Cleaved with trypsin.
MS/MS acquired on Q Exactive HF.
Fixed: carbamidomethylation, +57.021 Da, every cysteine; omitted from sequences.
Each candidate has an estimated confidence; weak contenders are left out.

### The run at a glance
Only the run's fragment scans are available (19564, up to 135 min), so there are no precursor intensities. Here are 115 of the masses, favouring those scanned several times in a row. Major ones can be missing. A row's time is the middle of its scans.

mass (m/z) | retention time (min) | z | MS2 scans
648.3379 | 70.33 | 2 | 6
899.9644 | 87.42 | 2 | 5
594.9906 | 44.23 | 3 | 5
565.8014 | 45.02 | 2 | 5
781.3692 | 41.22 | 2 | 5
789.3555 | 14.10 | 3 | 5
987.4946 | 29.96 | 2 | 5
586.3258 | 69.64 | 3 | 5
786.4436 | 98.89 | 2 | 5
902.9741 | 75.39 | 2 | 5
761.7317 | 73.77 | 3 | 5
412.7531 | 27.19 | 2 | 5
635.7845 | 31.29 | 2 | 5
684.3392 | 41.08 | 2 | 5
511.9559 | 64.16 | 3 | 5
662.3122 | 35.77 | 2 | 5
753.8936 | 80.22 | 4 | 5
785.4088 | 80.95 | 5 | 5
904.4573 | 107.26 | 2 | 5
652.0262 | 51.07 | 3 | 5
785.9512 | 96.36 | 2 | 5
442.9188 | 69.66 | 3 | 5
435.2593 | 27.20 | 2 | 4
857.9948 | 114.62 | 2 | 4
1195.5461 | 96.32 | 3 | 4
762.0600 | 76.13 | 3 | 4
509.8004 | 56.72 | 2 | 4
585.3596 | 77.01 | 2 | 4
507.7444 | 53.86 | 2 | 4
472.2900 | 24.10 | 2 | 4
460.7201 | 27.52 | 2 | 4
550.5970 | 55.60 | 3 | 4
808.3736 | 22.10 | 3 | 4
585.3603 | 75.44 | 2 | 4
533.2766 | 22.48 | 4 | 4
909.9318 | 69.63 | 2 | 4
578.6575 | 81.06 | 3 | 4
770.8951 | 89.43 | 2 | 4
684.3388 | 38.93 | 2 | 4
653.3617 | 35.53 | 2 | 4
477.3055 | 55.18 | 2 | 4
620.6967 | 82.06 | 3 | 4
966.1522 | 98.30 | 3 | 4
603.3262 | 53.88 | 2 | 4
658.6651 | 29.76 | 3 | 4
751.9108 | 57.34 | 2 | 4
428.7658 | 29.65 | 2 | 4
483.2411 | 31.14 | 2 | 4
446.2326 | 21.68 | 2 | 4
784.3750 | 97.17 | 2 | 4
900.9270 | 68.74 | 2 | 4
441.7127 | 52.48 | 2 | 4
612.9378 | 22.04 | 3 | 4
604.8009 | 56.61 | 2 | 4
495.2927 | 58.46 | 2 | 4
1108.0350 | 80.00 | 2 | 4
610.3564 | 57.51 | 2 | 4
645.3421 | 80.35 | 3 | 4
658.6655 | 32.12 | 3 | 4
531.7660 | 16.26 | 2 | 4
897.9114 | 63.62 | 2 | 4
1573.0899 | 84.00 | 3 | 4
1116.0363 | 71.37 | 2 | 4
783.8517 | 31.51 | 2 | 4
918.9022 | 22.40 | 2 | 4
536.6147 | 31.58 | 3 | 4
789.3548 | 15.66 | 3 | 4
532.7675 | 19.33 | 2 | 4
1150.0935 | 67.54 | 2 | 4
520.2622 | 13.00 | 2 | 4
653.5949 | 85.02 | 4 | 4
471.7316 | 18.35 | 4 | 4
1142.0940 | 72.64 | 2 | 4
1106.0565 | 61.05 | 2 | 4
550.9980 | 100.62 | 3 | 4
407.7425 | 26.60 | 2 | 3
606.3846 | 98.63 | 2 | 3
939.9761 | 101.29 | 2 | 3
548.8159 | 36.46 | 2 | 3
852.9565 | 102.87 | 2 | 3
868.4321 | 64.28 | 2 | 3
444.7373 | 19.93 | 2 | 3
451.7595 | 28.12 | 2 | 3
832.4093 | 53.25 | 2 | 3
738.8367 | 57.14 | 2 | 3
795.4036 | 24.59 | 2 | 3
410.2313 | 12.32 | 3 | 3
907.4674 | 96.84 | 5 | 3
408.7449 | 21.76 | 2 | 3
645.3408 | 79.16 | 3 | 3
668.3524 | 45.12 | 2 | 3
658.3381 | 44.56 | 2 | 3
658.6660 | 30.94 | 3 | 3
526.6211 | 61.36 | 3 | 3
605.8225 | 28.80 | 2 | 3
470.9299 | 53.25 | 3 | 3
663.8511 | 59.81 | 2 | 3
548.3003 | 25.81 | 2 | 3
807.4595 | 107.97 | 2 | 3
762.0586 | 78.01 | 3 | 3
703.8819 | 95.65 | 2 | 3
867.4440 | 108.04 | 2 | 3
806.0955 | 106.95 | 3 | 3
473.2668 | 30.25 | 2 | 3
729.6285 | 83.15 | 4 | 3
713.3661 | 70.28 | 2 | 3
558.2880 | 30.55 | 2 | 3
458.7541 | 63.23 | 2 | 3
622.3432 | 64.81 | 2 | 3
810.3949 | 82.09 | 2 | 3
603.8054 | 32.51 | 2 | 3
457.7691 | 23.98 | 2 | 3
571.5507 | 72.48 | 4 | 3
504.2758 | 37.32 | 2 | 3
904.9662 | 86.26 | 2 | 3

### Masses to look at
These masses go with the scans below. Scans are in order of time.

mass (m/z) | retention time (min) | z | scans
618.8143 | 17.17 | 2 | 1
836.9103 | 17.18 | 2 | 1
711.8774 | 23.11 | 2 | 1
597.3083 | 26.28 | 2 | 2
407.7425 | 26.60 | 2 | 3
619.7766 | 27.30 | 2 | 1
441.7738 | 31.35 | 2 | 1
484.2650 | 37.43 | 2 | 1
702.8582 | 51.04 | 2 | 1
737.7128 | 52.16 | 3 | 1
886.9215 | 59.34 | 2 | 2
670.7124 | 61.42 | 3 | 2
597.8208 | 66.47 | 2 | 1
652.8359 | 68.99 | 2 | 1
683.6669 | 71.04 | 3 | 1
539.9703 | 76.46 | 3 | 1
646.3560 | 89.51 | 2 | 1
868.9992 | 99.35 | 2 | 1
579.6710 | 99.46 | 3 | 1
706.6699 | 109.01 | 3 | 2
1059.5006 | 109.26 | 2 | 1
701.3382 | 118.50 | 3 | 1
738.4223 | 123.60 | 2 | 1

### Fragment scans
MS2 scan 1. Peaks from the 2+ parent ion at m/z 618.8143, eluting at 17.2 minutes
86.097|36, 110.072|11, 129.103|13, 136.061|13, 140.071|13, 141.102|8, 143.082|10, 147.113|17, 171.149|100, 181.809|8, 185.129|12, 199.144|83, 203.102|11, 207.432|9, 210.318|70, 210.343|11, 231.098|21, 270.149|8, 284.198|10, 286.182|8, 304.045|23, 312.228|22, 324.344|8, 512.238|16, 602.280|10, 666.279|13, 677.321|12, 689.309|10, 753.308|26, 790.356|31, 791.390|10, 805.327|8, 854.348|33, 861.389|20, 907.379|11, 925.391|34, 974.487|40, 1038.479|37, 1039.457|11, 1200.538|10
Fragment ions: 147.113 y1; 666.279 y6; 753.308 y7; 854.348 y8; 925.391 y9; 1038.479 y10; 199.144 b2; 312.228 b3; 129.103 y1-H2O; 602.280 y6-CH4SO; 689.309 y7-CH4SO; 790.356 y8-CH4SO; 907.379 y9-H2O; 171.149 a2; 185.129 internal LA; 284.198 internal VLA; 86.097 L/I immonium
Peptide call: VVLATSGM[Oxidation]EADK 90%

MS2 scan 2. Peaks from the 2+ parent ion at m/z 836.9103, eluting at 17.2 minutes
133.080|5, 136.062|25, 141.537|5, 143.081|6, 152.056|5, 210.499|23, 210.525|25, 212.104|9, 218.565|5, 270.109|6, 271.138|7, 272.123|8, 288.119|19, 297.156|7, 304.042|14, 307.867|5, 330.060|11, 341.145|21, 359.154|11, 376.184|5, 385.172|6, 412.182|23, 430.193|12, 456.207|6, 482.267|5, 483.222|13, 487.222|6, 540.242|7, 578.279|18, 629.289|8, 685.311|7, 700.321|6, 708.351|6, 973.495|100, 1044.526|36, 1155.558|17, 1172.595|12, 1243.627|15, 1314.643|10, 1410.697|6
Fragment ions: 578.279 y6; 973.495 y10; 1044.526 y11; 1172.595 y12; 1243.627 y13; 1314.643 y14; 143.081 b2; 359.154 b4; 430.193 b5; 629.289 b7; 700.321 b8; 1155.558 y12-NH3; 212.104 b3-H2O; 341.145 b4-H2O; 412.182 b5-H2O; 483.222 b6-H2O; 270.109 internal ASE-H2O; 271.138 internal AAQ; 272.123 internal EAA; 288.119 internal ASE; 297.156 internal QAP
Peptide call: AASEAAQAPAQVSSDAAK 90%

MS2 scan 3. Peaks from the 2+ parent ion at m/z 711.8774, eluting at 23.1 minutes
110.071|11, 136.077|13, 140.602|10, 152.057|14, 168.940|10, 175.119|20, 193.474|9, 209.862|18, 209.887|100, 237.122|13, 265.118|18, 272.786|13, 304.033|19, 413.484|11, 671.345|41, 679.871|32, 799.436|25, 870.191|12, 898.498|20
Fragment ions: 175.119 y1; 671.345 y6; 799.436 y7; 898.498 y8; 265.118 b2; 237.122 a2; 679.871 p-CH4SO^2+; 136.077 Y immonium
Peptide call: TYIM[Oxidation]VKPDGVQR 90%

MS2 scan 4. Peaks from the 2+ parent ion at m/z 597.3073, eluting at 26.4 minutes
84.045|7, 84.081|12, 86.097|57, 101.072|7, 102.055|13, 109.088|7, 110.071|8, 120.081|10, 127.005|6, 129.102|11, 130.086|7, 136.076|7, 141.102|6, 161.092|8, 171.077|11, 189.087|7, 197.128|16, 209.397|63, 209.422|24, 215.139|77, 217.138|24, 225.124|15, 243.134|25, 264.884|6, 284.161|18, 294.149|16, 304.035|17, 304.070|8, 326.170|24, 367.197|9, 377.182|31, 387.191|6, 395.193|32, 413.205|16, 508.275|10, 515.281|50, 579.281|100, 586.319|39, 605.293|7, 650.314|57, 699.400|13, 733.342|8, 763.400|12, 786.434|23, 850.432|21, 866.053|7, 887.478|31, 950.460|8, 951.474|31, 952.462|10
Fragment ions: 294.149 y2; 395.193 y3; 579.281 y5; 650.314 y6; 763.400 y7; 850.432 y8; 951.474 y9; 243.134 b2; 129.102 y1-H2O; 130.086 y1-NH3; 377.182 y3-H2O; 515.281 y5-CH4SO; 586.319 y6-CH4SO; 699.400 y7-CH4SO; 786.434 y8-CH4SO; 887.478 y9-CH4SO; 225.124 b2-H2O; 326.170 b3-H2O; 413.205 b4-H2O; 102.055 a1; 215.139 a2; 161.092 internal TS-CO; 171.077 internal TS-H2O; 189.087 internal TS; 84.045 E-H2O immonium; 84.081 K-NH3 immonium; 86.097 L/I immonium
Peptide call: ELTSLAPSTM[Oxidation]K 99%

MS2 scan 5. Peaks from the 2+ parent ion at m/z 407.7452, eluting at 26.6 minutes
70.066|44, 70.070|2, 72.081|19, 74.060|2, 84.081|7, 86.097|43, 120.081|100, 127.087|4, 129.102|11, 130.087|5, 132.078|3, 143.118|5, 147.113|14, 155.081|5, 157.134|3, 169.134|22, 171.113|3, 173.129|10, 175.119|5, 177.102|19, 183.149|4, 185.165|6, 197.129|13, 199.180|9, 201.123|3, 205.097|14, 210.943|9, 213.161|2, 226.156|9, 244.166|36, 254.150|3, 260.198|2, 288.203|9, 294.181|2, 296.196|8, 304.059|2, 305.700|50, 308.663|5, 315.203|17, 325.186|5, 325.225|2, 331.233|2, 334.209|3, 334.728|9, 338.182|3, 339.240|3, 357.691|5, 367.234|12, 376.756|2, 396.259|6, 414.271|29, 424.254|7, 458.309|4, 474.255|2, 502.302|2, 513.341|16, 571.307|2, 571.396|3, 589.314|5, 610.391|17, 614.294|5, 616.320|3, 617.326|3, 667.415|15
Fragment ions: no ion series assigned
Peptide call: unknown

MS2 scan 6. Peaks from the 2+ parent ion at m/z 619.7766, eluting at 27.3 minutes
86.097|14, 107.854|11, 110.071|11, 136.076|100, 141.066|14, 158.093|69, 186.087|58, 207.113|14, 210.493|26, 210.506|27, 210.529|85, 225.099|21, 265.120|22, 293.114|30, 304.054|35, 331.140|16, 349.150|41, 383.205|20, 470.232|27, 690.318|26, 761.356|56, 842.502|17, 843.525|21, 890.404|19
Fragment ions: 383.205 y3; 470.232 y4; 690.318 y6; 761.356 y7; 890.404 y8; 186.087 b2; 349.150 b3; 331.140 b3-H2O; 158.093 a2; 225.099 internal SH; 265.120 internal YE-CO; 293.114 internal YE; 86.097 L/I immonium; 110.071 H immonium; 136.076 Y immonium
Peptide call: NAYEAGYSHNL 99%

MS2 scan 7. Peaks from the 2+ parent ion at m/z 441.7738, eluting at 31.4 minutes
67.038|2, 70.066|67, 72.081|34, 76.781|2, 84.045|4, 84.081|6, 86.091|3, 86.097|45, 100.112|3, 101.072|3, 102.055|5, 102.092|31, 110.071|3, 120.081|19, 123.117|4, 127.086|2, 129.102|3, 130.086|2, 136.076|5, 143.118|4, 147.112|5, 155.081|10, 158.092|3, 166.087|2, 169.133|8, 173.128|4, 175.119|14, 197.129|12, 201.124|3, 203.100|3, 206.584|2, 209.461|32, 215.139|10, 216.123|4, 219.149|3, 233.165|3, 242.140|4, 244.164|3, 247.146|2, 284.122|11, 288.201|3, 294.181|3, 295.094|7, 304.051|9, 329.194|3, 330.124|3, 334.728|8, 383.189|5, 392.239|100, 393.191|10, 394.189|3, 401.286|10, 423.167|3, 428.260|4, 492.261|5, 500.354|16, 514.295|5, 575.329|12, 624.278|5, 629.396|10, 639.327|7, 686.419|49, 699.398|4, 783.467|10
Fragment ions: 175.119 y1; 288.201 y2; 401.286 y3; 500.354 y4; 629.396 y5; 686.419 y6; 783.467 y7; 392.239 y7^2+; 197.129 b2; 383.189 b4; 158.092 y1-NH3; 169.133 a2; 127.086 internal PG-CO; 155.081 internal PG; 284.122 internal PGE; 70.066 P immonium; 72.081 V immonium; 84.045 E-H2O immonium; 86.097 L/I immonium; 102.055 E immonium
Peptide call: VPGEVIIR 99%

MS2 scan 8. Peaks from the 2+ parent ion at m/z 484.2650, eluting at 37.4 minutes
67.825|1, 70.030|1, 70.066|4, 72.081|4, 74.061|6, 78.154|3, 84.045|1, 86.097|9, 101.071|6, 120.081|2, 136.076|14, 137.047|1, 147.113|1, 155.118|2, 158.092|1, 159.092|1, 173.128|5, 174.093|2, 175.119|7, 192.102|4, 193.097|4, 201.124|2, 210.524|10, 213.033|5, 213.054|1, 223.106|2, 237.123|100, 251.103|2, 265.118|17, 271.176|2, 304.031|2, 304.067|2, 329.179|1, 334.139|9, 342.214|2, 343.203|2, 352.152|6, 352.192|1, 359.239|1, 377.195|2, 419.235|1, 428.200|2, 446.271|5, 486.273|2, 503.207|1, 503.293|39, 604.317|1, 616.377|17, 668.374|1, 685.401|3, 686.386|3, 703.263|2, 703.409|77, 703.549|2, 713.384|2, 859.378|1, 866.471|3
Fragment ions: 175.119 y1; 359.239 y3; 446.271 y4; 503.293 y5; 616.377 y6; 703.409 y7; 866.471 y8; 265.118 b2; 352.152 b3; 158.092 y1-NH3; 271.176 y2-NH3; 342.214 y3-NH3; 685.401 y7-H2O; 686.386 y7-NH3; 343.203 y7-H2O^2+; 334.139 b3-H2O; 74.061 a1; 237.123 a2; 173.128 internal SL-CO; 201.124 internal SL; 223.106 internal YS-CO; 251.103 internal YS; 329.179 internal LGSA; 86.097 L/I immonium; 136.076 Y immonium
Peptide call: TYSLGSALR 90%

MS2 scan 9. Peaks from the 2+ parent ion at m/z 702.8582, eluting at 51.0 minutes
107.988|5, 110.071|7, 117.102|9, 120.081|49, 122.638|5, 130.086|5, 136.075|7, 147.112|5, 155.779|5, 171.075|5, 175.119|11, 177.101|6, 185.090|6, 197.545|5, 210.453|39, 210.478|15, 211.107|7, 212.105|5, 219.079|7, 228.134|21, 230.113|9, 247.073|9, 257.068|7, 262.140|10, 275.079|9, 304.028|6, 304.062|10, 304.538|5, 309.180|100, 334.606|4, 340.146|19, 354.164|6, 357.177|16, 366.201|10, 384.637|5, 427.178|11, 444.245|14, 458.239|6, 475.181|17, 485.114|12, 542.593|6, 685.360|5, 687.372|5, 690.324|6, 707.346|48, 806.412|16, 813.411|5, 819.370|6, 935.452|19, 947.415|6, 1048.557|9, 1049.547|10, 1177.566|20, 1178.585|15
Fragment ions: 175.119 y1; 707.346 y6; 806.412 y7; 935.452 y8; 1048.557 y9; 1177.566 y10; 228.134 b2; 357.177 b3; 690.324 y6-NH3; 211.107 b2-NH3; 340.146 b3-NH3; 458.239 internal VPFN; 120.081 F immonium
Peptide call: VQELEVPFNSSR 99%

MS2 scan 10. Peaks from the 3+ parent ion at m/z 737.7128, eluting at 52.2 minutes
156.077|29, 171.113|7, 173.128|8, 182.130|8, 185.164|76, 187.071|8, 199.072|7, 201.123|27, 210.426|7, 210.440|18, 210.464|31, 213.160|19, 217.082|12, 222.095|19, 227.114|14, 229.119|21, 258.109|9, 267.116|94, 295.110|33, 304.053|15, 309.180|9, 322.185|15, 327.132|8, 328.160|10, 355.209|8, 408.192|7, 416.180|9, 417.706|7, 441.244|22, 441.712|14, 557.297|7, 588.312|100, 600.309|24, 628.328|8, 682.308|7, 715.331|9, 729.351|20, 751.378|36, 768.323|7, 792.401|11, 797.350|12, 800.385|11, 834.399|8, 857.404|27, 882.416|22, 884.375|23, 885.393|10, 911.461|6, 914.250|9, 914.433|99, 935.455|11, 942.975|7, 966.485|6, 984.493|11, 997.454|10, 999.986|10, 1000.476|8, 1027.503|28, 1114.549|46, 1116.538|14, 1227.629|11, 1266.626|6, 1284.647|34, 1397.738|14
Fragment ions: 355.209 y3; 600.309 y6; 729.351 y7; 800.385 y8; 857.404 y9; 914.433 y10; 1027.503 y11; 1114.549 y12; 1227.629 y13; 1284.647 y14; 1397.738 y15; 792.401 y17^2+; 999.986 y21^2+; 213.160 b2; 557.297 b5; 628.328 b6; 984.493 b10; 201.123 y2-NH3; 1266.626 y14-H2O; 966.485 b10-H2O; 185.164 a2; 171.113 internal LG; 187.071 internal GE; 199.072 internal DT-H2O; 217.082 internal DT; 229.119 internal ID; 258.109 internal AGE; 416.180 internal DTQA
Peptide call: VIDTQAGELGLSLGGAEGTSHAK 99%

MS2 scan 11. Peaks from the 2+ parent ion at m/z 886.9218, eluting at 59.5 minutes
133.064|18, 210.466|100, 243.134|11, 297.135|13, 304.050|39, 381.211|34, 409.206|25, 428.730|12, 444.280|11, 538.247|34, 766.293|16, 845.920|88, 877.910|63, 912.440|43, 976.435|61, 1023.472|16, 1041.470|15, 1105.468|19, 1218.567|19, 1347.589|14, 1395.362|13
Fragment ions: 766.293 y6; 976.435 y8; 1105.468 y9; 1347.589 y11; 1041.470 y9-CH4SO; 409.206 b4-NH3; 538.247 b5-NH3; 877.910 p-H2O^2+
Peptide call: QPSLELEPLAEDEM[Oxidation]R 90%

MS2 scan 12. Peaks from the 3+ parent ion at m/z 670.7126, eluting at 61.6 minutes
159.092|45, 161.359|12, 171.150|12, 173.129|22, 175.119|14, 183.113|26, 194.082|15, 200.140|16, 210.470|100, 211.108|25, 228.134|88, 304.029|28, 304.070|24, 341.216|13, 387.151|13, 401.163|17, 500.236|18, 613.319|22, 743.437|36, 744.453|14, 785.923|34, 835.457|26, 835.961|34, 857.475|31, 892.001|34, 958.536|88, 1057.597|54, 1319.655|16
Fragment ions: 743.437 y6; 857.475 y7; 958.536 y8; 1057.597 y9; 785.923 y14^2+; 835.457 y15^2+; 892.001 y16^2+; 228.134 b2; 341.216 b3; 211.108 b2-NH3; 200.140 a2; 387.151 internal VGDD; 401.163 internal GDDL; 835.961 y15^2+ isotope
Peptide call: VQIVGDDLLVTNPTRIEK 90%

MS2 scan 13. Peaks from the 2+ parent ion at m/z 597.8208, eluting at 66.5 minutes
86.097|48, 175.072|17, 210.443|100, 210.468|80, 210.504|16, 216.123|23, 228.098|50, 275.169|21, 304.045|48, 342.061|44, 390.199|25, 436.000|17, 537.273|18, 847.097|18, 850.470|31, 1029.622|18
Fragment ions: 275.169 y3; 390.199 y4; 537.273 y5; 850.470 y8; 175.072 b2; 228.098 b3-H2O; 86.097 L/I immonium
Peptide call: SSAVSILFDAGK 90%

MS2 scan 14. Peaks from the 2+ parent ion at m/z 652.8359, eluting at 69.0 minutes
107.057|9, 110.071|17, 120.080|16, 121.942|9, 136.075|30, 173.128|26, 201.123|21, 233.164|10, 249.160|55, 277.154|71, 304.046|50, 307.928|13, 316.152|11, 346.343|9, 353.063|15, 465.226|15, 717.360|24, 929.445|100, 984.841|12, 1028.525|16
Fragment ions: 717.360 y6; 929.445 y8; 465.226 y8^2+; 277.154 b2; 249.160 a2; 136.075 Y immonium
Peptide call: IYVPDAADVWR 90%

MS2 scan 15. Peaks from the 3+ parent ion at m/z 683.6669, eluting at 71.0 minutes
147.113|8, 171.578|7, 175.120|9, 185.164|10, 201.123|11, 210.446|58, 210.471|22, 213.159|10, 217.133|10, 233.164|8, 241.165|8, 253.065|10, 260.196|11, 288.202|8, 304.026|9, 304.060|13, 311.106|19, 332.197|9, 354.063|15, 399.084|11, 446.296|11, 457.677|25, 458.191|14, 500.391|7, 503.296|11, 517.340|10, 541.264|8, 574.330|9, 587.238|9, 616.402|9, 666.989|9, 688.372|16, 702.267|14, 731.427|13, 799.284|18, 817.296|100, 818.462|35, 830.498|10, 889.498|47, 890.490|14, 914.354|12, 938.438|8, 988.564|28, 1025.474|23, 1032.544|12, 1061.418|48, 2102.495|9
Fragment ions: 147.113 y1; 260.196 y2; 446.296 y4; 517.340 y5; 616.402 y6; 731.427 y7; 818.462 y8; 889.498 y9; 988.564 y10; 587.238 b5; 702.267 b6; 817.296 b7; 914.354 b8; 457.677 b8^2+; 1061.418 b9; 938.438 y18-NH3^2+; 799.284 b7-H2O; 185.164 internal VL-CO; 213.159 internal VL
Peptide call: RDDAEDDPFVASDVASVLK 99%

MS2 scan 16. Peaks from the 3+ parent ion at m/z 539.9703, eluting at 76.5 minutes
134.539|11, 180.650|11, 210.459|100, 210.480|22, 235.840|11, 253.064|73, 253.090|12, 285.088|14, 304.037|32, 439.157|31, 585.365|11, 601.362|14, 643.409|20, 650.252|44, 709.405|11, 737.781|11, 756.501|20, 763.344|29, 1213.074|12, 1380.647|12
Fragment ions: 643.409 y6; 756.501 y7; 253.090 b2; 439.157 b4; 650.252 b6; 763.344 b7
Peptide call: DHADPNIVILLVGNK 90%

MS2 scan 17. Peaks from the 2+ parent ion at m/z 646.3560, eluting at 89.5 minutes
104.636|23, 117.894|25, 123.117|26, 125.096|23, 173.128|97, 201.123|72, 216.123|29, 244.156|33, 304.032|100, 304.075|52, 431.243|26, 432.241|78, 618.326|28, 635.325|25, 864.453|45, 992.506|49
Fragment ions: 432.241 y4; 618.326 y5; 864.453 y7; 992.506 y8; 201.123 b2; 173.128 a2
Peptide call: SIVQVFWGLDK 99%

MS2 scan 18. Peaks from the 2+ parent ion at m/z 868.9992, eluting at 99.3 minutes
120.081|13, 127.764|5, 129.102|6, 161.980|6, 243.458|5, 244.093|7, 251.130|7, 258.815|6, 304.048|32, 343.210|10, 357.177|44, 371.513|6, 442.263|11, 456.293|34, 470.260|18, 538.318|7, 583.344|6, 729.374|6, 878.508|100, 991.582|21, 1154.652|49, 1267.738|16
Fragment ions: 343.210 y3; 456.293 y4; 878.508 y8; 991.582 y9; 1154.652 y10; 1267.738 y11; 357.177 b3; 470.260 b4; 583.344 b5; 729.374 b6-NH3; 442.263 a4; 244.093 internal DQ
Peptide call: LDQLIYIPLPDLPAR 99%

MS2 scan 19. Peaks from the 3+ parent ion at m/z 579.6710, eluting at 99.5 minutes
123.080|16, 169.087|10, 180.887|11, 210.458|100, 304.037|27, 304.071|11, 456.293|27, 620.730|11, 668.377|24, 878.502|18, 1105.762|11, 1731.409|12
Fragment ions: 456.293 y4; 668.377 y6; 878.502 y8
Peptide call: LDQLIYIPLPDLPAR 60%

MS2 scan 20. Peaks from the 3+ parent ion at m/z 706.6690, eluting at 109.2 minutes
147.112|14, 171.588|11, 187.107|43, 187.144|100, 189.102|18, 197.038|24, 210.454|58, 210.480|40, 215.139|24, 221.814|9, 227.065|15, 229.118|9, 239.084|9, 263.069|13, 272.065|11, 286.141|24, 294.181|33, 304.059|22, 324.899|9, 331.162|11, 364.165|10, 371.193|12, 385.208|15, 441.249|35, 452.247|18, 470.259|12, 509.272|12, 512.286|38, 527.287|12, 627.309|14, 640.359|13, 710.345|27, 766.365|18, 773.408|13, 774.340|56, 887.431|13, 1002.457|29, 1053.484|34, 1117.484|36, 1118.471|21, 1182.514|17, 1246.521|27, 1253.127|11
Fragment ions: 147.112 y1; 294.181 y2; 441.249 y3; 512.286 y4; 627.309 y5; 774.340 y6; 887.431 y7; 1002.457 y8; 1117.484 y9; 1246.521 y10; 215.139 b2; 773.408 b8; 710.345 y6-CH4SO; 1053.484 y9-CH4SO; 371.193 b4-H2O; 470.259 b5-H2O; 527.287 b6-H2O; 640.359 b7-H2O; 187.144 a2; 187.107 internal SV; 229.118 internal ID; 263.069 internal M[Oxidation]D; 286.141 internal GID; 331.162 internal SSVG; 385.208 internal VGID
Peptide call: TLSSVGIDVEDDIM[Oxidation]DAFFK 99%

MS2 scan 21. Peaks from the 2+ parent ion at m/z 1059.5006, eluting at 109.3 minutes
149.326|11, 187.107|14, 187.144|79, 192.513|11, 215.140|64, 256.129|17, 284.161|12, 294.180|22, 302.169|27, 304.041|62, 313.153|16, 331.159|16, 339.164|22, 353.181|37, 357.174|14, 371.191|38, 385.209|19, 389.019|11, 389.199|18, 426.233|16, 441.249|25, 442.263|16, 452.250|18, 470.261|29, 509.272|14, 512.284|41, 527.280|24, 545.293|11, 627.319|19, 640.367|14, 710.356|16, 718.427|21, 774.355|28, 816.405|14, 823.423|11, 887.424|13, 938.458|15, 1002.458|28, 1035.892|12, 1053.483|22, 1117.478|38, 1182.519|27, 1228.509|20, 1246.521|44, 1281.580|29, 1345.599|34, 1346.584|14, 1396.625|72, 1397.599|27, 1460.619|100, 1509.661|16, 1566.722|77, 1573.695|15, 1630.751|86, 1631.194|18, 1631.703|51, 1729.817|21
The same neutral mass as scan 20, at another charge and at about the same time. The peaks in common include that scan's y3, y4, y5, y6, y7, y8, y9 and y10.
Fragment ions: 294.180 y2; 441.249 y3; 512.284 y4; 627.319 y5; 774.355 y6; 887.424 y7; 1002.458 y8; 1117.478 y9; 1246.521 y10; 1345.599 y11; 1460.619 y12; 1573.695 y13; 1630.751 y14; 1729.817 y15; 215.140 b2; 302.169 b3; 389.199 b4; 545.293 b6; 938.458 y8-CH4SO; 1053.483 y9-CH4SO; 1228.509 y10-H2O; 1396.625 y12-CH4SO; 1566.722 y14-CH4SO; 284.161 b3-H2O; 371.191 b4-H2O; 470.261 b5-H2O; 527.280 b6-H2O; 640.367 b7-H2O; 187.144 a2; 187.107 internal SV; 331.159 internal SSVG; 385.209 internal VGID
Peptide call: TLSSVGIDVEDDIM[Oxidation]DAFFK 99%

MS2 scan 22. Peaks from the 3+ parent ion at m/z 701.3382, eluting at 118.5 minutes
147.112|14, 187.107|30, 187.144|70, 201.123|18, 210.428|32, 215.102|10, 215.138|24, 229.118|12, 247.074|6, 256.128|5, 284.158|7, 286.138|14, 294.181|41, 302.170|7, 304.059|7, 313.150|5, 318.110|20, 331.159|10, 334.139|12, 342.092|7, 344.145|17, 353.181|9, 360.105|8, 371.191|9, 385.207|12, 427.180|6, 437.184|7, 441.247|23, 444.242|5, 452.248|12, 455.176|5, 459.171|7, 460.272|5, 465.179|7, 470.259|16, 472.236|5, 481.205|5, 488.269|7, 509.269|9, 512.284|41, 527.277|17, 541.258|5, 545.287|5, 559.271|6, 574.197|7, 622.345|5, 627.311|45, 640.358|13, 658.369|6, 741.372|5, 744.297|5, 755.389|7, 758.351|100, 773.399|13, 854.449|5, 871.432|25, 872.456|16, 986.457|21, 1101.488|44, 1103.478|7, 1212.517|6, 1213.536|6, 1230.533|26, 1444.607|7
Against scan 20, the neutral mass is about 15.99 Da lighter. The peaks in common include scan 20's b2, b8, y1, y2, y3, y4 and y5. Shifted by that mass: that scan's y6 to 758.351, y7 to 871.432, y8 to 986.457, y9 to 1101.488, y10 to 1230.533.
Fragment ions: 147.112 y1; 294.181 y2; 441.247 y3; 512.284 y4; 627.311 y5; 758.351 y6; 871.432 y7; 986.457 y8; 1101.488 y9; 1230.533 y10; 1444.607 y12; 215.138 b2; 302.170 b3; 488.269 b5; 545.287 b6; 658.369 b7; 773.399 b8; 872.456 b9; 1212.517 y10-H2O; 284.158 b3-H2O; 371.191 b4-H2O; 470.259 b5-H2O; 527.277 b6-H2O; 640.358 b7-H2O; 755.389 b8-H2O; 854.449 b9-H2O; 1213.536 b12-H2O; 187.144 a2; 460.272 a5; 187.107 internal SV; 201.123 internal LS; 215.102 internal DV; 229.118 internal ID; 247.074 internal MD; 286.138 internal GID; 318.110 internal MDA; 331.159 internal SSVG; 334.139 internal DAF; 342.092 internal EDD-H2O; 344.145 internal DVE; 360.105 internal EDD; 385.207 internal VGID; 459.171 internal DVED; 465.179 internal MDAF; 481.205 internal DAFF
Peptide call: TLSSVGIDVEDDIMDAFFK 99%

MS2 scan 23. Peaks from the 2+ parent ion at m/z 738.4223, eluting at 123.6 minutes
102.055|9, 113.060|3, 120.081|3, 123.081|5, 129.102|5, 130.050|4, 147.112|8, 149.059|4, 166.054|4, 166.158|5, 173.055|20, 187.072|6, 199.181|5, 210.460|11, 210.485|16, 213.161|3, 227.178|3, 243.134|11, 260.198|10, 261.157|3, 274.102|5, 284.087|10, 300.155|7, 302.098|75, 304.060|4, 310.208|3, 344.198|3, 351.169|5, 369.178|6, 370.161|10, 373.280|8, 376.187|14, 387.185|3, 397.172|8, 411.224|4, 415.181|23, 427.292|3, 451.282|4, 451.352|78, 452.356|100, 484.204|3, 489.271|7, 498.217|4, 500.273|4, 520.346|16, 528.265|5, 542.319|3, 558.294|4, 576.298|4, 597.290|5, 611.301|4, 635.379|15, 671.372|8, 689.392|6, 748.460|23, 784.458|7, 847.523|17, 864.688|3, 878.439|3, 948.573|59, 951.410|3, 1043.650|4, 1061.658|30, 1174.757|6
Fragment ions: 147.112 y1; 260.198 y2; 373.280 y3; 520.346 y4; 635.379 y5; 748.460 y6; 847.523 y7; 948.573 y8; 1061.658 y9; 173.055 b2; 302.098 b3; 415.181 b4; 528.265 b5; 129.102 y1-H2O; 1043.650 y9-H2O; 284.087 b3-H2O; 397.172 b4-H2O; 611.301 b6-H2O; 274.102 a3; 387.185 a4; 500.273 a5; 187.072 internal GE; 213.161 internal VL; 243.134 internal EL; 261.157 internal FL; 300.155 internal GEL; 376.187 internal LDF; 427.292 internal LLTV; 489.271 internal LDFL; 102.055 E immonium; 120.081 F immonium
Peptide call: DGELLTVLDFLLK 99%

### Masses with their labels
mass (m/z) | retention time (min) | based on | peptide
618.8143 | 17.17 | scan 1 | VVLATSGM[Oxidation]EADK
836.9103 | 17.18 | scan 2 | AASEAAQAPAQVSSDAAK
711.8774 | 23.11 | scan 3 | TYIM[Oxidation]VKPDGVQR
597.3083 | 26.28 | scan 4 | ELTSLAPSTM[Oxidation]K
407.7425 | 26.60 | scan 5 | unknown
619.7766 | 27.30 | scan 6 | NAYEAGYSHNL
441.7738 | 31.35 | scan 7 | VPGEVIIR
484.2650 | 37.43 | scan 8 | TYSLGSALR
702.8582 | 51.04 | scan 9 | VQELEVPFNSSR
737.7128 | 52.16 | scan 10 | VIDTQAGELGLSLGGAEGTSHAK
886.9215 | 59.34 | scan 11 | QPSLELEPLAEDEM[Oxidation]R
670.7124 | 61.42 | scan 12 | VQIVGDDLLVTNPTRIEK
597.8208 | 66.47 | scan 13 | SSAVSILFDAGK
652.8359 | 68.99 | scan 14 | IYVPDAADVWR
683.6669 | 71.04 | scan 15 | RDDAEDDPFVASDVASVLK
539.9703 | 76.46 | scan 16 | DHADPNIVILLVGNK
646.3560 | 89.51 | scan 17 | SIVQVFWGLDK
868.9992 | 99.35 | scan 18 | LDQLIYIPLPDLPAR
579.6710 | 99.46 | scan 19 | LDQLIYIPLPDLPAR (uncertain)
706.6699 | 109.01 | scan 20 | TLSSVGIDVEDDIM[Oxidation]DAFFK
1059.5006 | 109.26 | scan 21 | TLSSVGIDVEDDIM[Oxidation]DAFFK
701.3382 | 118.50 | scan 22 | TLSSVGIDVEDDIMDAFFK
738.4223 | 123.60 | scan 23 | DGELLTVLDFLLK